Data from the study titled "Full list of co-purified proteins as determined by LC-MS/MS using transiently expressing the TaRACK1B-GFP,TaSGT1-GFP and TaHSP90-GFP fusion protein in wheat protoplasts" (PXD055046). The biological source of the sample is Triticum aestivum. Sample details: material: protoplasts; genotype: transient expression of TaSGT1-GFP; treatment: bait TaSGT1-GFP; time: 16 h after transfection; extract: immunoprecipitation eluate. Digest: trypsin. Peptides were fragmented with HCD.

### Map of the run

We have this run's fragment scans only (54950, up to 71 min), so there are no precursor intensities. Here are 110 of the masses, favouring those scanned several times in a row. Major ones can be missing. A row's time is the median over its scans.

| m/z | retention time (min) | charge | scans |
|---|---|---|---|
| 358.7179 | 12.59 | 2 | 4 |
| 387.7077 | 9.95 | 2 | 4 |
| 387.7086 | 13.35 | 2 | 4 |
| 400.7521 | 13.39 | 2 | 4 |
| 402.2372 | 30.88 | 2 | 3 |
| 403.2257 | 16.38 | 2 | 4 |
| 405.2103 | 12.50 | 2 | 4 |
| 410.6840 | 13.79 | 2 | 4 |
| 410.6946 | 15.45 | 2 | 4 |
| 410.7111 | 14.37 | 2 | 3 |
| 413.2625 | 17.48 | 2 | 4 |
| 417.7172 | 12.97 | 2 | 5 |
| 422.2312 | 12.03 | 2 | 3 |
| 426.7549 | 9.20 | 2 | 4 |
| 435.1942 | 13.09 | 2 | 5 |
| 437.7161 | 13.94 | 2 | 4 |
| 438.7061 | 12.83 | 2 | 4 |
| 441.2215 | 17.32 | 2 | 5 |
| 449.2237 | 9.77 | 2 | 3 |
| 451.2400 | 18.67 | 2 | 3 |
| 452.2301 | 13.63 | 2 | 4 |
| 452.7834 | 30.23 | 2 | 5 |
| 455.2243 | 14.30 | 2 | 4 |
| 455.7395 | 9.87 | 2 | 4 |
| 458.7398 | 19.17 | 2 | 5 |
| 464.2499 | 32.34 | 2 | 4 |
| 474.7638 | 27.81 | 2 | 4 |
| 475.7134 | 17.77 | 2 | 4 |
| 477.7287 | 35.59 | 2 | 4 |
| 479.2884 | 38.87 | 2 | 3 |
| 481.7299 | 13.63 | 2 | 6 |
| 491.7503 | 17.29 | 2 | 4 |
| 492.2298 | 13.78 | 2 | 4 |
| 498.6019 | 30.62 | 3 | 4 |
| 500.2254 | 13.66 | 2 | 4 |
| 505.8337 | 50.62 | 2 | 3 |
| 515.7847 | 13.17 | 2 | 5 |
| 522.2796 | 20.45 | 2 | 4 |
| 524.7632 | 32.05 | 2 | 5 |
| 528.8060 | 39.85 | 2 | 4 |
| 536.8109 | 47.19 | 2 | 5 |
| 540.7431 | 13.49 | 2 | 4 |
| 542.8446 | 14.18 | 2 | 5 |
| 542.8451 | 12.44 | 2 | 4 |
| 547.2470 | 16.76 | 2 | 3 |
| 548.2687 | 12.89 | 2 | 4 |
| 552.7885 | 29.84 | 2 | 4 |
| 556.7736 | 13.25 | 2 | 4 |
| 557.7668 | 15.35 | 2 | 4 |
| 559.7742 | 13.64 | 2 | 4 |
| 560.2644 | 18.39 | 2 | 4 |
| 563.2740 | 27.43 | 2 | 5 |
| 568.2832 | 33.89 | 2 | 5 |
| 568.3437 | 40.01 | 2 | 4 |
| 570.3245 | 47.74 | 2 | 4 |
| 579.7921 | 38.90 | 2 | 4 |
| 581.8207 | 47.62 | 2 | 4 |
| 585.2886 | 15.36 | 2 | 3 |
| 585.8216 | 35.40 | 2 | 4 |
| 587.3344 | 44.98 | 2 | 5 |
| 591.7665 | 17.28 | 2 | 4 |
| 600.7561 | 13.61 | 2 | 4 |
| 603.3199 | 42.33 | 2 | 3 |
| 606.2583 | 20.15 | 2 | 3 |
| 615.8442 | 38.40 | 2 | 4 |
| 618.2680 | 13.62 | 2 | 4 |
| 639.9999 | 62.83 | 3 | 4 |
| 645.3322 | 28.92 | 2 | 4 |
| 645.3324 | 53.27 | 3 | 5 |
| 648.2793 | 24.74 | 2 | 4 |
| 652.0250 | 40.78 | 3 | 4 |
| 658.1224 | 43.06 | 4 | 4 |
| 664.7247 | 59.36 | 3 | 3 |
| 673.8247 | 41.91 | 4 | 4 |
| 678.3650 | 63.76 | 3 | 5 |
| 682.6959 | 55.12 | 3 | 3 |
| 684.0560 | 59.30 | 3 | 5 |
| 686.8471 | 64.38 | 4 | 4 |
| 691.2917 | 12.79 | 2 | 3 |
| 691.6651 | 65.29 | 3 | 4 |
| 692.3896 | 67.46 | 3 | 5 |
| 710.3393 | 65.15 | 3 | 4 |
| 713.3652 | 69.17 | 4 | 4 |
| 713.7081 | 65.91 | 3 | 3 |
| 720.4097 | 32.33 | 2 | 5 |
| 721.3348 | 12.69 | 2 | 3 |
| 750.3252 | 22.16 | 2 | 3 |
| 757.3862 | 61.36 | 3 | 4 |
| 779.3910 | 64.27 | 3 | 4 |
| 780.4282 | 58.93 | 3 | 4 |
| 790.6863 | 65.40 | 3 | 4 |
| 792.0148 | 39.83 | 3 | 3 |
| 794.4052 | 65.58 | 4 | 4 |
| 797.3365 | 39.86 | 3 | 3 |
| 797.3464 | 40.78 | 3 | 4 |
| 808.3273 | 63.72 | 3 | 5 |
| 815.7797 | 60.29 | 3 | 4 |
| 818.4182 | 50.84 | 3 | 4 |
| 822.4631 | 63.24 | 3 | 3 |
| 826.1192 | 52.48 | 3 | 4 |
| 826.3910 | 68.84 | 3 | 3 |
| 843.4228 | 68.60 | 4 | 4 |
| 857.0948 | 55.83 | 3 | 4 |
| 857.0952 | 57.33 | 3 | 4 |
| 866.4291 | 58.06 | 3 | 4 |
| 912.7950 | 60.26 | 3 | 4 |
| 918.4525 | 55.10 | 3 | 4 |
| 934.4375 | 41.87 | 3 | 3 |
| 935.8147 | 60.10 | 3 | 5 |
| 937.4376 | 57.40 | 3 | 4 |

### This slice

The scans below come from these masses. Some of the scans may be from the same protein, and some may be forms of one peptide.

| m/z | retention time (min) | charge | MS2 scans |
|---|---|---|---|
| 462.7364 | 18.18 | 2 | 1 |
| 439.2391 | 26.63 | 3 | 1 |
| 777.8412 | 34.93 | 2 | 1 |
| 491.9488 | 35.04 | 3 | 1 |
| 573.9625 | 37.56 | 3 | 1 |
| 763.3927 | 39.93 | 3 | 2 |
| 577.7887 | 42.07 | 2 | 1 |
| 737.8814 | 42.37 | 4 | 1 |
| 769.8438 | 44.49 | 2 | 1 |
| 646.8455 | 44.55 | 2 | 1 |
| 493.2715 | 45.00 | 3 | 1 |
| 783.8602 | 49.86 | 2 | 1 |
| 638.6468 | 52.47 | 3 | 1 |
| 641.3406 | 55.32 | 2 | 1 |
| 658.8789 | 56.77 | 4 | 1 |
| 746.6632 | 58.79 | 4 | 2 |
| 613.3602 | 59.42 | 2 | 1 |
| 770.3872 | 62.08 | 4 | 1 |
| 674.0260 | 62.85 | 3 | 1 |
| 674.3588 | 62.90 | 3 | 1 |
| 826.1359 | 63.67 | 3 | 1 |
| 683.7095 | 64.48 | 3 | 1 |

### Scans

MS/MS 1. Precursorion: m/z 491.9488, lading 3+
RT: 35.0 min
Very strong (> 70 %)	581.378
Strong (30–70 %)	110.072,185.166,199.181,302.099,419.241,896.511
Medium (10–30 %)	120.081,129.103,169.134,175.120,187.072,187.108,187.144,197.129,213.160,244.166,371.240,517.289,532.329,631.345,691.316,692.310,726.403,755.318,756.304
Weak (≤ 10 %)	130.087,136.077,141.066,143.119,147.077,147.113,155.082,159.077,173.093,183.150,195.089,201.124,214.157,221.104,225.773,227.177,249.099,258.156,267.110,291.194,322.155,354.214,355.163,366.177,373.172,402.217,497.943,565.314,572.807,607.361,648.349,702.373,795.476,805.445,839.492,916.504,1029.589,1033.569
Ion assignments: 110.072 = H immonium; 120.081 = F immonium; 175.120 = y(1); 185.166 = a(2); 213.160 = b(2); 258.156 = y(4)-NH3 2+; 366.177 = internal VEH; 402.217 = y(3)-NH3; 419.241 = y(3); 517.289 = y(9) 2+; 532.329 = y(4); 572.807 = y(10)-H2O 2+; 631.345 = y(11) 2+; 726.403 = y(6); 839.492 = y(7); 896.511 = y(8); 1033.569 = y(9)
ID: LVVEHGLGHLPFR
Assignment confidence: 0.99
Also possible: none
Source protein: Uridine kinase (LOC123086638, A0A3B6HUX5)

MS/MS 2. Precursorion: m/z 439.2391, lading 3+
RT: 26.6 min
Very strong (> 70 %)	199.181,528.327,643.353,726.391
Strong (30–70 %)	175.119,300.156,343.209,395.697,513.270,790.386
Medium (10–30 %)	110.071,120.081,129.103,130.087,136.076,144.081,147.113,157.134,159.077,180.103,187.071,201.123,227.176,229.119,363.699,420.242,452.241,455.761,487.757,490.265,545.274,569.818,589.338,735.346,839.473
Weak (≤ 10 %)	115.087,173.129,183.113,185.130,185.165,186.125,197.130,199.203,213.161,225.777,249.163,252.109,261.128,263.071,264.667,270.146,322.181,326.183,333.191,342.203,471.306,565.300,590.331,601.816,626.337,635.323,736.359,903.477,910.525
Ion assignments: 157.134 = internal AL-CO; 159.077 = internal DA-CO; 175.119 = y(1); 185.130 = internal AL; 186.125 = internal GK; 187.071 = internal DA; 199.181 = a(2); 201.123 = internal LD-CO; 227.176 = b(2); 229.119 = internal LD; 261.128 = internal LM[+15.9949]; 263.071 = internal M[+15.9949]D; 264.667 = y(5) 2+; 300.156 = internal LDA; 322.181 = y(6) 2+; 326.183 = y(3)-NH3; 342.203 = b(3); 343.209 = y(3); 363.699 = y(7)-CH4SO 2+; 395.697 = y(7) 2+; 420.242 = y(8)-CH4SO 2+; 452.241 = y(8) 2+; 455.761 = y(9)-CH4SO 2+; 471.306 = y(4); 487.757 = y(9) 2+; 513.270 = y(10)-CH4SO 2+; 528.327 = y(5); 545.274 = y(10) 2+; 569.818 = y(11)-CH4SO 2+; 601.816 = y(11) 2+; 643.353 = y(6); 726.391 = y(7)-CH4SO; 790.386 = y(7); 839.473 = y(8)-CH4SO; 903.477 = y(8)
ID: ILDALM[+15.9949]DGKPAR
Assignment confidence: 0.99
Also possible: none
Source protein: Obg-like ATPase 1 (LOC123105260, A0A3B6KMX2)

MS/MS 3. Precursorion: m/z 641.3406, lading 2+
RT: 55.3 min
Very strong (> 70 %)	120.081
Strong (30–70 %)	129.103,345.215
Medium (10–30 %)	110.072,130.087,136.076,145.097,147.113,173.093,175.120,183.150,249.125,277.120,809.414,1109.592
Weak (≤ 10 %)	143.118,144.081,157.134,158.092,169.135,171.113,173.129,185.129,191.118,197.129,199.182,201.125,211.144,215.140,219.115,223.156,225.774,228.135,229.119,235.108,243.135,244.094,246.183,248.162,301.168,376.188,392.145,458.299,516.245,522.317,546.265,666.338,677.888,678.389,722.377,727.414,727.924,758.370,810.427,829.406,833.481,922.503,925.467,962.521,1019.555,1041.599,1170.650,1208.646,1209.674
Ion assignments: 120.081 = F immonium; 129.103 = y(1)-H2O; 130.087 = y(1)-NH3; 145.097 = a(2); 147.113 = y(1); 173.093 = b(2); 183.150 = internal LP-CO; 191.118 = internal AF-CO; 211.144 = internal LP; 219.115 = internal AF; 248.162 = y(2); 249.125 = internal FE-CO; 277.120 = internal FE; 345.215 = y(3); 376.188 = internal DFI; 392.145 = internal FED; 458.299 = y(4); 833.481 = y(7); 962.521 = y(8); 1109.592 = y(9)
ID: TAFEDFILPTK
Assignment confidence: 0.99
Also possible: none
Source protein: Uridine kinase (LOC123086638, A0A3B6HUX5)

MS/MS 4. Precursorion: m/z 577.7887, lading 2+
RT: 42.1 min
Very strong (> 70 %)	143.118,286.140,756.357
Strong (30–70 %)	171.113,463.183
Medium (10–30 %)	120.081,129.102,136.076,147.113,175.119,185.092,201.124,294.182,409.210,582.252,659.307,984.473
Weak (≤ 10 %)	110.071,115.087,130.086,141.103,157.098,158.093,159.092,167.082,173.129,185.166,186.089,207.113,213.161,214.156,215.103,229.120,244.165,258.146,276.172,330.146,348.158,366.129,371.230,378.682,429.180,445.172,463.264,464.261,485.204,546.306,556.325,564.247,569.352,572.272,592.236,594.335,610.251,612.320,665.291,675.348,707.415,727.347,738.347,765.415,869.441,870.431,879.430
Ion assignments: 120.081 = F immonium; 129.102 = y(1)-H2O; 130.086 = y(1)-NH3; 136.076 = Y immonium; 143.118 = a(2); 147.113 = y(1); 157.098 = internal PS-CO; 167.082 = internal PS-H2O; 171.113 = b(2); 185.092 = internal PS; 201.124 = internal DI-CO; 215.103 = internal VD; 229.120 = internal DI; 258.146 = a(3); 276.172 = y(2)-H2O; 286.140 = b(3); 294.182 = y(2); 330.146 = internal PSY-H2O; 348.158 = internal PSY; 366.129 = internal SYD; 378.682 = y(6) 2+; 409.210 = y(3); 463.183 = internal PSYD; 572.272 = y(4); 610.251 = internal PSYDF; 659.307 = y(5); 738.347 = y(6)-H2O; 756.357 = y(6); 869.441 = y(7); 984.473 = y(8)
ID: AVDIPSYDFK
Assignment confidence: 0.99
Also possible: none
Source protein: Uridine kinase (LOC123086638, A0A3B6HUX5)

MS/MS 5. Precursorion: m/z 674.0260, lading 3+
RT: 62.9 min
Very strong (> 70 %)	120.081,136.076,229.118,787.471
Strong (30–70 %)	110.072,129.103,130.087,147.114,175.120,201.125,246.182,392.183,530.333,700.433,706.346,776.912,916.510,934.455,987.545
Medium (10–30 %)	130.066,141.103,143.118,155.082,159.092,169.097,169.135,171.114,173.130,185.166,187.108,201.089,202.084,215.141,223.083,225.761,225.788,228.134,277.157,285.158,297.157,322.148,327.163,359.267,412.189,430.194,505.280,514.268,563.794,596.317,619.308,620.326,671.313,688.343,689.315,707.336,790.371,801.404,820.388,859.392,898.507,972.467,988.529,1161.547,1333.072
Ion assignments: 129.103 = y(1)-H2O; 130.087 = y(1)-NH3; 136.076 = Y immonium; 143.118 = internal VA-CO; 147.114 = y(1); 171.114 = internal VA; 201.089 = internal AE; 201.125 = a(2); 202.084 = internal NS; 228.134 = internal LN; 229.118 = b(2); 246.182 = y(2); 277.157 = internal YL; 285.158 = internal LGN; 359.267 = y(3); 392.183 = b(3); 430.194 = internal NSLD; 530.333 = y(5); 619.308 = b(5); 688.343 = b(6)-H2O; 689.315 = b(6)-NH3; 700.433 = y(7); 706.346 = b(6); 787.471 = y(8); 801.404 = b(7)-H2O; 898.507 = y(9)-H2O; 916.510 = y(9); 934.455 = b(8); 987.545 = y(10)
ID: VEYLNSLDVAESGLGNLVK
Assignment confidence: 0.99
Also possible: none
Source protein: Obg-like ATPase 1 (LOC123105260, A0A3B6KMX2)

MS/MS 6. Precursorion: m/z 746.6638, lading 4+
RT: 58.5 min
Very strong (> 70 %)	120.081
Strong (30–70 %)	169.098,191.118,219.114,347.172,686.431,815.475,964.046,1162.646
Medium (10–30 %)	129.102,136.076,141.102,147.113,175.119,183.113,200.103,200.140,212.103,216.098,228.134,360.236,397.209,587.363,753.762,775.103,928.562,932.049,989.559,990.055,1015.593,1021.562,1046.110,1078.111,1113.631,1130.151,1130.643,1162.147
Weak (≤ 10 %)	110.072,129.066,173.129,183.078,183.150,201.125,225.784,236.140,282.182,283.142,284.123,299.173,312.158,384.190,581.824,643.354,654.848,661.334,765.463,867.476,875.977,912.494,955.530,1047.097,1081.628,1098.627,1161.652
Ion assignments: 120.081 = F immonium; 141.102 = internal PA-CO; 169.098 = internal PA; 173.129 = internal VT-CO; 175.119 = y(1); 183.113 = internal VT-H2O; 191.118 = a(2); 200.103 = internal AQ; 200.140 = internal QV-CO; 201.125 = internal VT; 212.103 = internal NP; 216.098 = internal TN; 219.114 = b(2); 228.134 = internal QV; 282.182 = internal PAI; 283.142 = internal NPA; 299.173 = internal AQV; 347.172 = b(3); 360.236 = y(3); 384.190 = internal TNPA; 397.209 = internal PAID; 581.824 = y(10) 2+; 587.363 = y(5); 661.334 = b(6); 686.431 = y(6); 775.103 = y(21) 3+; 815.475 = y(7); 928.562 = y(8); 932.049 = y(17)-CH4SO 2+; 955.530 = y(17)-NH3 2+; 964.046 = y(17) 2+; 989.559 = y(18)-CH4SO 2+; 990.055 = y(18)-CH4SO 2+ iso1; 1015.593 = y(9); 1021.562 = y(18) 2+; 1046.110 = y(19)-CH4SO 2+; 1078.111 = y(19) 2+; 1081.628 = y(20)-CH4SO 2+; 1098.627 = y(10)-CH4SO; 1113.631 = y(20) 2+; 1130.151 = y(21)-CH4SO 2+; 1130.643 = y(21)-CH4SO 2+ iso1; 1162.147 = y(21) 2+; 1162.646 = y(21) 2+ iso1
ID: FAQVTNPAIDPLREGLVM[+15.9949]SLEVNIGKR
Assignment confidence: 0.45
Also possible: FAQVTNPAIDPLREGLVM[+15.9949]SLEVNLGKR - 0.45

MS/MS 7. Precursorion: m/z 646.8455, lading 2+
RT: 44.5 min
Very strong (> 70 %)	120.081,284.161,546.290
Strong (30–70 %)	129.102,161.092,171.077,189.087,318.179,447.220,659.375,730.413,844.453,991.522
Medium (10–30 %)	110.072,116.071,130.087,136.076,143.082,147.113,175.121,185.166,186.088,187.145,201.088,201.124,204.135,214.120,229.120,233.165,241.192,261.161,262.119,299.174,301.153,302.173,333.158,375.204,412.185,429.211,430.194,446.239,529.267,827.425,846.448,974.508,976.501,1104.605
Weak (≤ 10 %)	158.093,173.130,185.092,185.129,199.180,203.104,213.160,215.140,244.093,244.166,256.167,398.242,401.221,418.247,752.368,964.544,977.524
Ion assignments: 120.081 = F immonium; 129.102 = y(1)-H2O; 130.087 = y(1)-NH3; 147.113 = y(1); 158.093 = internal NA-CO; 161.092 = a(2); 171.077 = b(2)-H2O; 185.129 = internal AI; 185.166 = internal IV-CO; 186.088 = internal NA; 187.145 = internal TL-CO; 189.087 = b(2); 201.124 = internal VE-CO; 204.135 = y(2); 213.160 = internal IV; 215.140 = internal TL; 229.120 = internal VE; 233.165 = internal LF-CO; 244.093 = internal EN; 261.161 = internal LF; 262.119 = internal FN; 284.161 = b(3)-H2O; 299.174 = internal NAI; 301.153 = y(3)-NH3; 302.173 = b(3); 318.179 = y(3); 333.158 = internal FNA; 375.204 = internal LFN; 398.242 = internal NAIV; 429.211 = y(4)-H2O; 430.194 = y(4)-NH3; 446.239 = internal LFNA; 447.220 = y(4); 529.267 = y(5)-NH3; 546.290 = y(5); 659.375 = y(6); 730.413 = y(7); 827.425 = y(8)-NH3; 844.453 = y(8); 991.522 = y(9); 1104.605 = y(10)
ID: STLFNAIVENGK
Assignment confidence: 0.99
Also possible: none
Source protein: Obg-like ATPase 1 (LOC123105260, A0A3B6KMX2)

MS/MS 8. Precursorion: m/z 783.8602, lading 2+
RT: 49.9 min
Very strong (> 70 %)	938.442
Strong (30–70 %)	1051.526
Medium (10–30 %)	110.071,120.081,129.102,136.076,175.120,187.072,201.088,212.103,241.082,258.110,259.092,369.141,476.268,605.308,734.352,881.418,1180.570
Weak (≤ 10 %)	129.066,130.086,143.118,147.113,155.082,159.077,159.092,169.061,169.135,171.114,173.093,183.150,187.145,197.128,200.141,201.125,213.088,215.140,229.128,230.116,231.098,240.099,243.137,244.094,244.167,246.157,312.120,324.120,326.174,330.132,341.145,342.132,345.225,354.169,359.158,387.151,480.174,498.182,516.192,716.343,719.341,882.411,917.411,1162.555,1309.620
Ion assignments: 120.081 = F immonium; 129.066 = internal GA; 143.118 = internal LG-CO; 159.077 = a(2); 169.061 = b(2)-H2O; 171.114 = internal LG; 173.093 = internal AE-CO; 175.120 = y(1); 187.072 = b(2); 201.088 = internal AE; 229.128 = y(2)-NH3; 230.116 = a(3); 231.098 = internal EE-CO; 240.099 = b(3)-H2O; 241.082 = internal EE-H2O; 246.157 = y(2); 258.110 = b(3); 259.092 = internal EE; 312.120 = internal AEE-H2O; 330.132 = internal AEE; 345.225 = y(3); 359.158 = a(4); 369.141 = b(4)-H2O; 387.151 = b(4); 476.268 = y(4); 498.182 = b(5)-H2O; 516.192 = b(5); 605.308 = y(5); 716.343 = y(6)-H2O; 719.341 = y(13) 2+; 734.352 = y(6); 881.418 = y(7); 938.442 = y(8); 1051.526 = y(9); 1162.555 = y(10)-H2O; 1180.570 = y(10); 1309.620 = y(11)
ID: EGAEELGFEEMVAR
Assignment confidence: 0.99
Also possible: none
Source protein: ArsA/GET3 Anion-transporting ATPase-like domain-containing protein (LOC123145496, A0A3B6QHV4)

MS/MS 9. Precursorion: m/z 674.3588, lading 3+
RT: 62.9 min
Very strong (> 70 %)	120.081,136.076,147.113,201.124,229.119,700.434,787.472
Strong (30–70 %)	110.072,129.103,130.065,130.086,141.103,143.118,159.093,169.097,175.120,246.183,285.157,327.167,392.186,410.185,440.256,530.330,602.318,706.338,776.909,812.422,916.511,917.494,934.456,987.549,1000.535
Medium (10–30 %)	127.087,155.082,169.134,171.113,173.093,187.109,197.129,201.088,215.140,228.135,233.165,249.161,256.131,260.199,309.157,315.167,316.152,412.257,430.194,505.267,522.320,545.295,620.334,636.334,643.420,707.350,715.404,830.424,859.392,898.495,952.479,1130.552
Ion assignments: 129.103 = y(1)-H2O; 130.086 = y(1)-NH3; 136.076 = Y immonium; 143.118 = internal VA-CO; 147.113 = y(1); 171.113 = internal VA; 173.093 = internal AE-CO; 201.088 = internal AE; 201.124 = a(2); 228.135 = internal LN; 229.119 = b(2); 246.183 = y(2); 285.157 = internal LGN; 315.167 = internal LNS; 316.152 = internal SLD; 392.186 = b(3); 430.194 = internal NSLD; 505.267 = b(4); 530.330 = y(5); 643.420 = y(6); 700.434 = y(7); 706.338 = b(6); 787.472 = y(8); 898.495 = y(9)-H2O; 916.511 = y(9); 934.456 = b(8); 952.479 = y(18)-NH3 2+; 987.549 = y(10)
ID: VEYLNSLDVAESGLGNLVK with an M+1 precursor
Assignment confidence: 0.99
Also possible: none
Source protein: Obg-like ATPase 1 (LOC123105260, A0A3B6KMX2)

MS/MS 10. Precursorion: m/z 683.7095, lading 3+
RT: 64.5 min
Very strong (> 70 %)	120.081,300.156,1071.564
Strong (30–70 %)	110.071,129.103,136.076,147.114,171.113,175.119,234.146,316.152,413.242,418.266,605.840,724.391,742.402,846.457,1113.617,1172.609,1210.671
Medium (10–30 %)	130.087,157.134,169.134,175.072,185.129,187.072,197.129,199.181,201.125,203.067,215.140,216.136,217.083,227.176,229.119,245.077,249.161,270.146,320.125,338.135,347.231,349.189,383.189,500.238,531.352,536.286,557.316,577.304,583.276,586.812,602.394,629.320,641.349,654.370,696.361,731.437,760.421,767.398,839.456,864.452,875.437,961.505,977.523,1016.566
Ion assignments: 129.103 = y(1)-H2O; 130.087 = y(1)-NH3; 147.114 = y(1); 157.134 = internal AI-CO; 171.113 = b(2); 185.129 = internal AI; 187.072 = internal GE; 199.181 = internal LL-CO; 201.125 = y(4)-NH3 2+; 216.136 = y(2)-H2O; 217.083 = internal DT; 227.176 = internal LL; 229.119 = internal LD; 234.146 = y(2); 245.077 = internal DE; 300.156 = b(3); 347.231 = y(3); 349.189 = internal PPPG; 413.242 = b(4); 418.266 = y(4); 531.352 = y(5); 557.316 = y(11) 2+; 577.304 = internal PPPGLD; 583.276 = internal PGLDEA; 602.394 = y(6); 605.840 = y(12) 2+; 641.349 = b(6); 654.370 = y(13) 2+; 724.391 = b(7)-H2O; 731.437 = y(7); 742.402 = b(7); 839.456 = b(8); 846.457 = y(8); 1016.566 = y(10); 1113.617 = y(11); 1210.671 = y(12)
ID: LGELLDTPPPGLDEAIAISK
Assignment confidence: 0.99
Also possible: none
Source protein: ArsA/GET3 Anion-transporting ATPase-like domain-containing protein (LOC123145496, A0A3B6QHV4)

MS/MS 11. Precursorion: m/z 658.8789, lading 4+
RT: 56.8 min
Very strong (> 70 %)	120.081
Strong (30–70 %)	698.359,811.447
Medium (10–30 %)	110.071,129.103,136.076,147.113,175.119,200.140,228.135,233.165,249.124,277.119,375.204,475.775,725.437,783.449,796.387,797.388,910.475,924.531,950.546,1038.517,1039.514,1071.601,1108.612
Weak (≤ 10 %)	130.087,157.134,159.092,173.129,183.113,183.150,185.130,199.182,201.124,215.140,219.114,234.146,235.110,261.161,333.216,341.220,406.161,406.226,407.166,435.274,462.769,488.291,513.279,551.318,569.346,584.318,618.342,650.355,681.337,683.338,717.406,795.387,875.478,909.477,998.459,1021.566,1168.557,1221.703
Ion assignments: 110.071 = H immonium; 120.081 = b(2)-NH3 2+; 129.103 = y(1)-H2O; 130.087 = y(1)-NH3; 147.113 = y(1); 173.129 = internal IS-CO; 183.113 = internal IS-H2O; 200.140 = internal VQ-CO; 201.124 = internal IS; 228.135 = internal VQ; 233.165 = internal IF-CO; 234.146 = y(2); 261.161 = internal IF; 333.216 = y(3); 341.220 = internal NII; 375.204 = internal FLN; 406.226 = b(7) 2+; 435.274 = internal VHVV; 462.769 = b(8) 2+; 475.775 = y(9) 2+; 488.291 = internal NIIF; 513.279 = b(4); 569.346 = y(5); 584.318 = b(5); 618.342 = internal PQGVHV; 681.337 = b(6)-NH3; 698.359 = b(6); 725.437 = y(7); 783.449 = a(7); 811.447 = b(7); 924.531 = b(8); 950.546 = y(9); 1071.601 = b(9); 1108.612 = y(11); 1221.703 = y(12)
ID: RVQEANIIFLNLISAPQGVHVVSK
Assignment confidence: 0.99
Also possible: none
Source protein: Uridine kinase (LOC123086638, A0A3B6HUX5)

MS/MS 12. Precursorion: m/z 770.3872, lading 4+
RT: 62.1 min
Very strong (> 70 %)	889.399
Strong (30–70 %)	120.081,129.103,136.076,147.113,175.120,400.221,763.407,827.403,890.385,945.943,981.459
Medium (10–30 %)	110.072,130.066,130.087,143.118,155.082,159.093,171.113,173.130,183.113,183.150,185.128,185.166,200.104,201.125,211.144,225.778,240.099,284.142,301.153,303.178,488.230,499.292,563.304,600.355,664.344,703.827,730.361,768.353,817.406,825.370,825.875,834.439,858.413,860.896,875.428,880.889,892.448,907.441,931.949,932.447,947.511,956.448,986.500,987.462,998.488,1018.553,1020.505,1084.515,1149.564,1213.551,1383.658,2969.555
Ion assignments: 110.072 = H immonium; 129.103 = y(1)-H2O; 130.066 = y(2)-NH3 2+; 130.087 = y(1)-NH3; 136.076 = Y immonium; 143.118 = internal LG-CO; 147.113 = y(1); 159.093 = W immonium; 171.113 = internal LG; 185.128 = internal LA; 664.344 = b(6); 703.827 = b(12) 2+; 763.407 = y(6); 768.353 = b(13) 2+; 817.406 = y(7)-NH3; 825.370 = b(14) 2+; 825.875 = b(14) 2+ iso1; 834.439 = y(7); 860.896 = b(15) 2+; 880.889 = b(16)-NH3 2+; 889.399 = b(16) 2+; 945.943 = b(17) 2+; 981.459 = b(18) 2+; 1018.553 = y(9); 1149.564 = b(22)-H2O 2+
ID: DQHLGLQGEHQYENAGLAVALASTWLEK
Assignment confidence: 0.90
Also possible: none
Source protein: Folylpolyglutamate synthase (CFC21_099951, A0A9R1M009)

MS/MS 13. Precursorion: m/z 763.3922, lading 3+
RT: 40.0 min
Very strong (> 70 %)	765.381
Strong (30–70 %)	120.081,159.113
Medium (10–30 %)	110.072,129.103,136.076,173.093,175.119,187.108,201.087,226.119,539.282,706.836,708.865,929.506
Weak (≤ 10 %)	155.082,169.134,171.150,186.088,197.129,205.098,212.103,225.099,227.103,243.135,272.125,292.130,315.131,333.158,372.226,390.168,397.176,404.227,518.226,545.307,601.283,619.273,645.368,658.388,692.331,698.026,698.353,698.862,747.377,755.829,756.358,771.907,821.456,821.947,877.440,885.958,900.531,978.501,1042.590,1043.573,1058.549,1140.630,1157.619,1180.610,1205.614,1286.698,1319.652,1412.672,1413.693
Ion assignments: 120.081 = F immonium; 159.113 = a(2); 175.119 = y(1); 187.108 = b(2); 315.131 = internal GQE; 333.158 = internal FGQ; 545.307 = y(4); 658.388 = y(5); 698.862 = y(12)-NH3 2+; 747.377 = b(7); 900.531 = y(7); 1042.590 = y(9); 1157.619 = y(10)
ID: SVFGQEVQQQDAANKLEQLR
Assignment confidence: 0.90
Also possible: none
Source protein: ArsA/GET3 Anion-transporting ATPase-like domain-containing protein (LOC123145496, A0A3B6QHV4)

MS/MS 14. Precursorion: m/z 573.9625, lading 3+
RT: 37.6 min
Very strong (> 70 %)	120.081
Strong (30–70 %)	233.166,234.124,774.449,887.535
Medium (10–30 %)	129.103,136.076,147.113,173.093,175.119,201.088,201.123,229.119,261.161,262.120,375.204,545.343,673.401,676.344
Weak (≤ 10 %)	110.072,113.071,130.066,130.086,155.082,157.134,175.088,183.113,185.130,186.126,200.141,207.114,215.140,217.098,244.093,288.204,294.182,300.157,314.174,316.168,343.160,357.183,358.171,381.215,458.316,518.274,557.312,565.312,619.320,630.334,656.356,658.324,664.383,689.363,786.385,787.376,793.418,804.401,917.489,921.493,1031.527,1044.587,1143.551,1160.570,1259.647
Ion assignments: 110.072 = H immonium; 120.081 = F immonium; 129.103 = y(1)-H2O; 130.086 = y(1)-NH3; 147.113 = y(1); 157.134 = internal IA-CO; 173.093 = internal AE-CO; 185.130 = internal IA; 201.088 = internal AE; 201.123 = internal EV-CO; 229.119 = internal EV; 233.166 = a(2); 244.093 = internal EN; 261.161 = b(2); 294.182 = y(2); 300.157 = internal AEV; 314.174 = internal IAE; 343.160 = internal VEN; 381.215 = y(3); 518.274 = y(4); 619.320 = y(5); 630.334 = y(11) 2+; 658.324 = y(6)-H2O; 676.344 = y(6); 689.363 = b(6); 786.385 = y(7)-H2O; 787.376 = b(14) 2+; 804.401 = y(7); 917.489 = y(8); 1031.527 = y(9); 1143.551 = y(10)-NH3; 1160.570 = y(10); 1259.647 = y(11)
ID: FIAEVENLQGTHSFK
Assignment confidence: 0.99
Also possible: none
Source protein: diaminopimelate epimerase (CFC21_064592, A0A9R1H223)
Probable second peptide in the scan: NFITQSAVIR (2+), giving 175.119 = y(1); 262.120 = b(2); 288.204 = y(2); 375.204 = b(3); 545.343 = y(5); 673.401 = y(6); 774.449 = y(7); 887.535 = y(8)

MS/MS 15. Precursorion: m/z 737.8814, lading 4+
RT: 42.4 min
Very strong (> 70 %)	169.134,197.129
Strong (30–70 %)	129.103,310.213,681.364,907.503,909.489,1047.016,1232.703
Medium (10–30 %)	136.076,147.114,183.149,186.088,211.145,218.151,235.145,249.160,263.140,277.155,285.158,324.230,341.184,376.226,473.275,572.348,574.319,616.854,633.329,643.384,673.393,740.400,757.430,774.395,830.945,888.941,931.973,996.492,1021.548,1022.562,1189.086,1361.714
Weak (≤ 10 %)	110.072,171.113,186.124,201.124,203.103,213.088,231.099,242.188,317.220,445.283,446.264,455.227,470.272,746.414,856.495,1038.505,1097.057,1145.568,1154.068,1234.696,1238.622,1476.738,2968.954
Ion assignments: 110.072 = H immonium; 129.103 = y(1)-H2O; 136.076 = Y immonium; 147.114 = y(1); 169.134 = a(2); 171.113 = internal VA; 186.088 = internal AN; 197.129 = b(2); 201.124 = y(2)-NH3; 203.103 = internal TE-CO; 213.088 = internal DP; 218.151 = y(2); 231.099 = internal TE; 235.145 = internal YV-CO; 249.160 = internal IY-CO; 263.140 = internal YV; 277.155 = internal IY; 285.158 = internal VAN; 310.213 = b(3); 317.220 = y(3); 341.184 = y(9) 3+; 376.226 = internal VIY; 445.283 = a(4); 446.264 = y(4); 455.227 = internal PDKN; 473.275 = b(4); 572.348 = b(5); 574.319 = y(5); 643.384 = b(6); 673.393 = y(6); 681.364 = y(12) 2+; 740.400 = b(7)-NH3; 757.430 = b(7); 774.395 = y(14) 2+; 830.945 = y(15) 2+; 856.495 = b(8); 907.503 = y(8); 931.973 = y(17) 2+; 996.492 = y(18) 2+; 1021.548 = y(9); 1038.505 = y(19)-NH3 2+; 1047.016 = y(19) 2+; 1189.086 = y(22) 2+; 1238.622 = y(23) 2+; 1361.714 = y(12); 1476.738 = y(13)
ID: PVIYVANVTESDLADPDKNPHVQEVAK
Assignment confidence: 0.99
Also possible: none
Source protein: Obg-like ATPase 1 (LOC123105260, A0A3B6KMX2)

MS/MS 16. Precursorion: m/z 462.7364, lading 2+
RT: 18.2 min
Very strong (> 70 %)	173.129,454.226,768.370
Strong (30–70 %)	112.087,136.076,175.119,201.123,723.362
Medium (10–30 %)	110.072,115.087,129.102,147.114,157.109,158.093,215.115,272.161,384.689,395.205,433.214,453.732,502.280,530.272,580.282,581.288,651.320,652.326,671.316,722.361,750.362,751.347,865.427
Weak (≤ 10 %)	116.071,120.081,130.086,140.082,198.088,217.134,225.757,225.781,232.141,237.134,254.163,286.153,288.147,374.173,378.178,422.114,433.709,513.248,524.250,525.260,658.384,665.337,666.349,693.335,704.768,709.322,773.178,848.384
Ion assignments: 112.087 = R-NH3 immonium; 120.081 = F immonium; 136.076 = Y immonium; 157.109 = y(1)-H2O; 158.093 = y(1)-NH3; 175.119 = y(1); 215.115 = y(2)-NH3; 232.141 = y(2); 237.134 = b(2)-NH3; 254.163 = b(2); 374.173 = internal PFE; 378.178 = y(3)-NH3; 384.689 = y(6) 2+; 395.205 = y(3); 453.732 = parent-H2O 2+; 454.226 = parent-NH3 2+; 502.280 = a(4); 513.248 = b(4)-NH3; 524.250 = y(4); 530.272 = b(4); 665.337 = a(5); 671.316 = y(5); 693.335 = b(5); 722.361 = a(6); 750.362 = b(6); 751.347 = y(6)-NH3; 768.370 = y(6)
ID: RPFEYGR
Assignment confidence: 0.99
Also possible: none
Source protein: Biostress-resistance-related protein (Q84VJ1)

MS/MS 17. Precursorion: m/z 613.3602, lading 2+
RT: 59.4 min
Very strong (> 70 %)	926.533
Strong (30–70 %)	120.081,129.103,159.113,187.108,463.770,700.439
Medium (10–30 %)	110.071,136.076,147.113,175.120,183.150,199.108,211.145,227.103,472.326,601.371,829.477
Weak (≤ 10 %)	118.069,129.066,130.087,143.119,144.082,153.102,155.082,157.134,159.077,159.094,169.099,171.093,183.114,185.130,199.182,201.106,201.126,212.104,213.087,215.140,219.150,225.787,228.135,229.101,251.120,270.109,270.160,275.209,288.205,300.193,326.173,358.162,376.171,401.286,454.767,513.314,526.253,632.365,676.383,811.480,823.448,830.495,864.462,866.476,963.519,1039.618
Ion assignments: 157.134 = internal AL-CO; 159.113 = a(2); 169.099 = b(2)-H2O; 175.120 = y(1); 183.150 = internal LP-CO; 185.130 = internal AL; 187.108 = b(2); 199.108 = internal PE-CO; 211.145 = internal LP; 227.103 = internal PE; 288.205 = y(2); 300.193 = b(3); 326.173 = internal PEV; 358.162 = internal EVE; 401.286 = y(3); 454.767 = y(8)-H2O 2+; 463.770 = y(8) 2+; 472.326 = y(4); 526.253 = internal PEVEA; 601.371 = y(5); 700.439 = y(6); 829.477 = y(7); 926.533 = y(8); 1039.618 = y(9)
ID: SVLPEVEALLR
Assignment confidence: 0.99
Also possible: none
Source protein: Carboxypeptidase (LOC123183266, A0A3B6A3E9)

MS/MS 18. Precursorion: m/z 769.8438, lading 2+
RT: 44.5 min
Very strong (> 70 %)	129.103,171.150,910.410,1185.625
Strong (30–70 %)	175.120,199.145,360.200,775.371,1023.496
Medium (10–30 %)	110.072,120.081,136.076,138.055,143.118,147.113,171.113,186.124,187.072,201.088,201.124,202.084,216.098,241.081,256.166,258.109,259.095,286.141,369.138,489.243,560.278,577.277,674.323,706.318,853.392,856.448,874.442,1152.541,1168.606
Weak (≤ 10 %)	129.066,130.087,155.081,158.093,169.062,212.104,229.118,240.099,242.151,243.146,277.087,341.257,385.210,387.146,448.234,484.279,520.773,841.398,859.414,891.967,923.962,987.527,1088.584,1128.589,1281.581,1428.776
Ion assignments: 120.081 = F immonium; 158.093 = y(1)-NH3; 169.062 = b(2)-H2O; 175.120 = y(1); 187.072 = b(2); 240.099 = b(3)-H2O; 258.109 = b(3); 369.138 = b(4)-H2O; 448.234 = y(4); 577.277 = y(5); 706.318 = y(6); 853.392 = y(7); 910.410 = y(8); 1023.496 = y(9); 1152.541 = y(10); 1281.581 = y(11)
ID: EGAEELGFEEMAAR
Assignment confidence: 0.99
Also possible: none
Source protein: a variant or close relative of ArsA/GET3 Anion-transporting ATPase-like domain-containing protein (LOC123145496, A0A3B6QHV4)

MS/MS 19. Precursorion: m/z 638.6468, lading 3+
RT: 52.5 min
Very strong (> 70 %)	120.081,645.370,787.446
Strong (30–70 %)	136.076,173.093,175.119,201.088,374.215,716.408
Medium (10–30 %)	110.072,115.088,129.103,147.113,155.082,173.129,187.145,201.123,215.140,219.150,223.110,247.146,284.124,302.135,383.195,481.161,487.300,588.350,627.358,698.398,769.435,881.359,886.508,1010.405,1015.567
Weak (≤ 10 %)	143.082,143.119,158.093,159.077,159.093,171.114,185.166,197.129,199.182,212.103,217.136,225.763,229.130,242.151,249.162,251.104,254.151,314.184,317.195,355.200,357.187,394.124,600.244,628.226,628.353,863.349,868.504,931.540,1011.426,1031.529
Ion assignments: 115.088 = internal AA-CO; 120.081 = F immonium; 136.076 = Y immonium; 143.082 = internal AA; 143.119 = internal VA-CO; 158.093 = y(1)-NH3; 159.077 = internal GT; 171.114 = internal VA; 173.093 = a(2); 173.129 = internal TV-CO; 175.119 = y(1); 187.145 = internal TL-CO; 197.129 = internal TL-H2O; 201.088 = b(2); 201.123 = internal TV; 215.140 = internal TL; 219.150 = internal FV-CO; 223.110 = internal SY-CO; 229.130 = y(2)-NH3; 242.151 = internal VAA; 247.146 = internal FV; 251.104 = internal SY; 284.124 = b(3)-H2O; 302.135 = b(3); 314.184 = y(7)-H2O 2+; 317.195 = y(3); 357.187 = y(4)-NH3; 374.215 = y(4); 383.195 = b(4)-H2O; 394.124 = internal YDD; 481.161 = internal SYDD; 487.300 = y(5); 588.350 = y(6); 627.358 = y(7)-H2O; 645.370 = y(7); 698.398 = y(8)-H2O; 716.408 = y(8); 769.435 = y(9)-H2O; 787.446 = y(9); 863.349 = b(8)-H2O; 868.504 = y(10)-H2O; 881.359 = b(8); 886.508 = y(10); 1010.405 = b(9)-H2O; 1015.567 = y(11)-H2O
ID: AETVSYDDFVAAGTLGAAR
Assignment confidence: 0.99
Also possible: none
Source protein: Obg-like ATPase 1 (LOC123105260, A0A3B6KMX2)

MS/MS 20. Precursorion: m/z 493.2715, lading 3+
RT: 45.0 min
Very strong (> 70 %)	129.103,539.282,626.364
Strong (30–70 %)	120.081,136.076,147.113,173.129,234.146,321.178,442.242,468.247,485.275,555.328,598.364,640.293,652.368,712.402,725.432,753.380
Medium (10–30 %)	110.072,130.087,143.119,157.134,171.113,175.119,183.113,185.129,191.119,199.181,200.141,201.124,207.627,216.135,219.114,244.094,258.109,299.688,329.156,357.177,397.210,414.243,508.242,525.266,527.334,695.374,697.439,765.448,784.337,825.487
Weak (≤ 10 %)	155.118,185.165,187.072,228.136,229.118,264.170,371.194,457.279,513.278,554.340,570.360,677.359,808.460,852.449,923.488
Ion assignments: 129.103 = y(1)-H2O; 130.087 = y(1)-NH3; 136.076 = Y immonium; 147.113 = y(1); 216.135 = y(2)-H2O; 234.146 = y(2); 329.156 = b(3); 357.177 = internal LDQ; 397.210 = y(3); 442.242 = b(4); 508.242 = y(4)-NH3; 525.266 = y(4); 527.334 = a(5); 555.328 = b(5); 626.364 = b(6); 640.293 = y(5); 697.439 = a(7); 725.432 = b(7); 753.380 = y(6); 852.449 = y(7); 923.488 = y(8)
ID: GRDIIAVLDQYSK
Assignment confidence: 0.99
Also possible: none
Source protein: Uridine kinase (LOC123086638, A0A3B6HUX5)

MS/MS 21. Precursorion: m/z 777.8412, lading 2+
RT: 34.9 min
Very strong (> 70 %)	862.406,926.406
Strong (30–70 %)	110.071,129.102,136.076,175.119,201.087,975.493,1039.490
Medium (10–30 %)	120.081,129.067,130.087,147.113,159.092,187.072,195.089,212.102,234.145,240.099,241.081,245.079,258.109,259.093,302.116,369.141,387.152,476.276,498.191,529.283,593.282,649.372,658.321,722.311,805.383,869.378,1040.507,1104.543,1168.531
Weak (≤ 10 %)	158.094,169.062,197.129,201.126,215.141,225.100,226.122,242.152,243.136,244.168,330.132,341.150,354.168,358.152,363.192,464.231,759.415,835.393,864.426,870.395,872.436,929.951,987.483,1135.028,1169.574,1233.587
Compared with scan 18, this peptide measures about 15.99 Da heavier. The peaks in common include that scan's b(2), b(3) and y(1). Shifted by that mass: that scan's y(4) to 464.231, y(6) to 722.311, y(7) to 869.378, y(8) to 926.406, y(9) to 1039.490.
Ion assignments: 120.081 = F immonium; 158.094 = y(1)-NH3; 169.062 = b(2)-H2O; 175.119 = y(1); 187.072 = b(2); 240.099 = b(3)-H2O; 258.109 = b(3); 330.132 = internal AEE; 369.141 = b(4)-H2O; 387.152 = b(4); 464.231 = y(4); 658.321 = y(6)-CH4SO; 722.311 = y(6); 805.383 = y(7)-CH4SO; 862.406 = y(8)-CH4SO; 869.378 = y(7); 926.406 = y(8); 975.493 = y(9)-CH4SO; 1039.490 = y(9); 1168.531 = y(10)
ID: EGAEELGFEEM[+15.9949]AAR
Assignment confidence: 0.99
Also possible: none
Source protein: a variant or close relative of ArsA/GET3 Anion-transporting ATPase-like domain-containing protein (LOC123145496, A0A3B6QHV4)

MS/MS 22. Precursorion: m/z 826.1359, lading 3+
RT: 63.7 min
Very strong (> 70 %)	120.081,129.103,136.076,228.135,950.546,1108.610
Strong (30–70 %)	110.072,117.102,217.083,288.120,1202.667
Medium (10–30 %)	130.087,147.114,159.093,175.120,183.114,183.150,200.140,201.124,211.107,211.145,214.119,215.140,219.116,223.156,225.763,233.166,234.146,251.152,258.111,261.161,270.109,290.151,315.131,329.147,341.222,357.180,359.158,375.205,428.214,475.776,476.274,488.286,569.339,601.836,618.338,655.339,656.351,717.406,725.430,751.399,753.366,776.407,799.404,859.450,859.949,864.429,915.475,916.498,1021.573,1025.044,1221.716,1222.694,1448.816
Compared with scan 11, the neutral mass is about 156.10 Da lighter. The peaks in common include that scan's y(1), y(2), y(5), y(7), y(9), y(9) 2+, y(11) and y(12). Moved by the same mass: that scan's b(4) to 357.180 (b(3) here), b(5) to 428.214 (b(4) here), b(7) to 655.339 (b(6) here).
Ion assignments: 110.072 = H immonium; 120.081 = F immonium; 129.103 = y(1)-H2O; 130.087 = y(1)-NH3; 147.114 = y(1); 183.114 = internal IS-H2O; 200.140 = a(2); 201.124 = internal IS; 211.107 = b(2)-NH3; 228.135 = b(2); 233.166 = internal IF-CO; 234.146 = y(2); 258.111 = internal QE; 261.161 = internal IF; 315.131 = internal EAN; 329.147 = internal QEA; 357.180 = b(3); 375.205 = internal FLN; 428.214 = b(4); 475.776 = y(9) 2+; 476.274 = y(9) 2+ iso1; 488.286 = internal NIIF; 569.339 = y(5); 618.338 = internal PQGVHV; 655.339 = b(6); 725.430 = y(7); 751.399 = b(7)-NH3; 915.475 = b(8); 950.546 = y(9); 1021.573 = y(10); 1108.610 = y(11); 1221.716 = y(12); 1448.816 = y(14)
ID: VQEANIIFLNLISAPQGVHVVSK
Assignment confidence: 0.99
Also possible: none
Source protein: Uridine kinase (LOC123086638, A0A3B6HUX5)

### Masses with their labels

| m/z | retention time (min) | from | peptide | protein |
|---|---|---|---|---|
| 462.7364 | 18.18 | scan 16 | RPFEYGR | Biostress-resistance-related protein (Q84VJ1) |
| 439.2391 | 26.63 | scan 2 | ILDALM[+15.9949]DGKPAR | Obg-like ATPase 1 (A0A3B6KMX2) |
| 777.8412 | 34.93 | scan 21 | EGAEELGFEEM[+15.9949]AAR | a variant or close relative of ArsA/GET3 Anion-transporting ATPase-like domain-containing protein (A0A3B6QHV4) |
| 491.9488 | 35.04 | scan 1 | LVVEHGLGHLPFR | Uridine kinase (A0A3B6HUX5) |
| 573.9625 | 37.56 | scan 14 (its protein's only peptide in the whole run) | FIAEVENLQGTHSFK | diaminopimelate epimerase (A0A9R1H223) (rests on one peptide) |
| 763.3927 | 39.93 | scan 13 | SVFGQEVQQQDAANKLEQLR | ArsA/GET3 Anion-transporting ATPase-like domain-containing protein (A0A3B6QHV4) |
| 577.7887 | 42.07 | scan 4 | AVDIPSYDFK | Uridine kinase (A0A3B6HUX5) |
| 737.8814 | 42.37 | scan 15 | PVIYVANVTESDLADPDKNPHVQEVAK | Obg-like ATPase 1 (A0A3B6KMX2) |
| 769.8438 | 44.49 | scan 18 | EGAEELGFEEMAAR | a variant or close relative of ArsA/GET3 Anion-transporting ATPase-like domain-containing protein (A0A3B6QHV4) |
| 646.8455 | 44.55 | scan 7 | STLFNAIVENGK | Obg-like ATPase 1 (A0A3B6KMX2) |
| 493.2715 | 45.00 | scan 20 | GRDIIAVLDQYSK | Uridine kinase (A0A3B6HUX5) |
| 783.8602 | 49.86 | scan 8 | EGAEELGFEEMVAR | ArsA/GET3 Anion-transporting ATPase-like domain-containing protein (A0A3B6QHV4) |
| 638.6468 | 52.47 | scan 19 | AETVSYDDFVAAGTLGAAR | Obg-like ATPase 1 (A0A3B6KMX2) |
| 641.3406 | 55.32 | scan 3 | TAFEDFILPTK | Uridine kinase (A0A3B6HUX5) |
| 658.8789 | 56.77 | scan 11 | RVQEANIIFLNLISAPQGVHVVSK | Uridine kinase (A0A3B6HUX5) |
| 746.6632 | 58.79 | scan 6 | FAQVTNPAIDPLREGLVM[+15.9949]SLEVNIGKR (I or L uncertain) | - |
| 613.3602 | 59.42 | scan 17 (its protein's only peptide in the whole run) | SVLPEVEALLR | Carboxypeptidase (A0A3B6A3E9) (rests on one peptide) |
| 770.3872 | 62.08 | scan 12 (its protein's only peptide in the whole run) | DQHLGLQGEHQYENAGLAVALASTWLEK | Folylpolyglutamate synthase (A0A9R1M009) (rests on one peptide) |
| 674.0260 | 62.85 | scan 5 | VEYLNSLDVAESGLGNLVK | Obg-like ATPase 1 (A0A3B6KMX2) |
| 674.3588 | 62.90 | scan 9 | VEYLNSLDVAESGLGNLVK with an M+1 precursor | Obg-like ATPase 1 (A0A3B6KMX2) |
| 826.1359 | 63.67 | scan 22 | VQEANIIFLNLISAPQGVHVVSK | Uridine kinase (A0A3B6HUX5) |
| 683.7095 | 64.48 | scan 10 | LGELLDTPPPGLDEAIAISK | ArsA/GET3 Anion-transporting ATPase-like domain-containing protein (A0A3B6QHV4) |

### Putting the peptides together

- Scans 1, 3, 4, 11, 20 and 22: 6 peptides of Uridine kinase (LOC123086638, A0A3B6HUX5). These scans cover residues 128-137, 197-209, 213-223, 299-311 and 410-433 of its 489 residues.
- Scans 2, 5, 7, 9, 15 and 19: 5 peptides of Obg-like ATPase 1 (LOC123105260, A0A3B6KMX2). These scans cover residues 85-96, 241-252, 274-300, 329-347 and 395-413 of its 439 residues.
- Scans 8, 10, 13, 18 and 21: 4 peptides of ArsA/GET3 Anion-transporting ATPase-like domain-containing protein (LOC123145496, A0A3B6QHV4) or of its close relatives.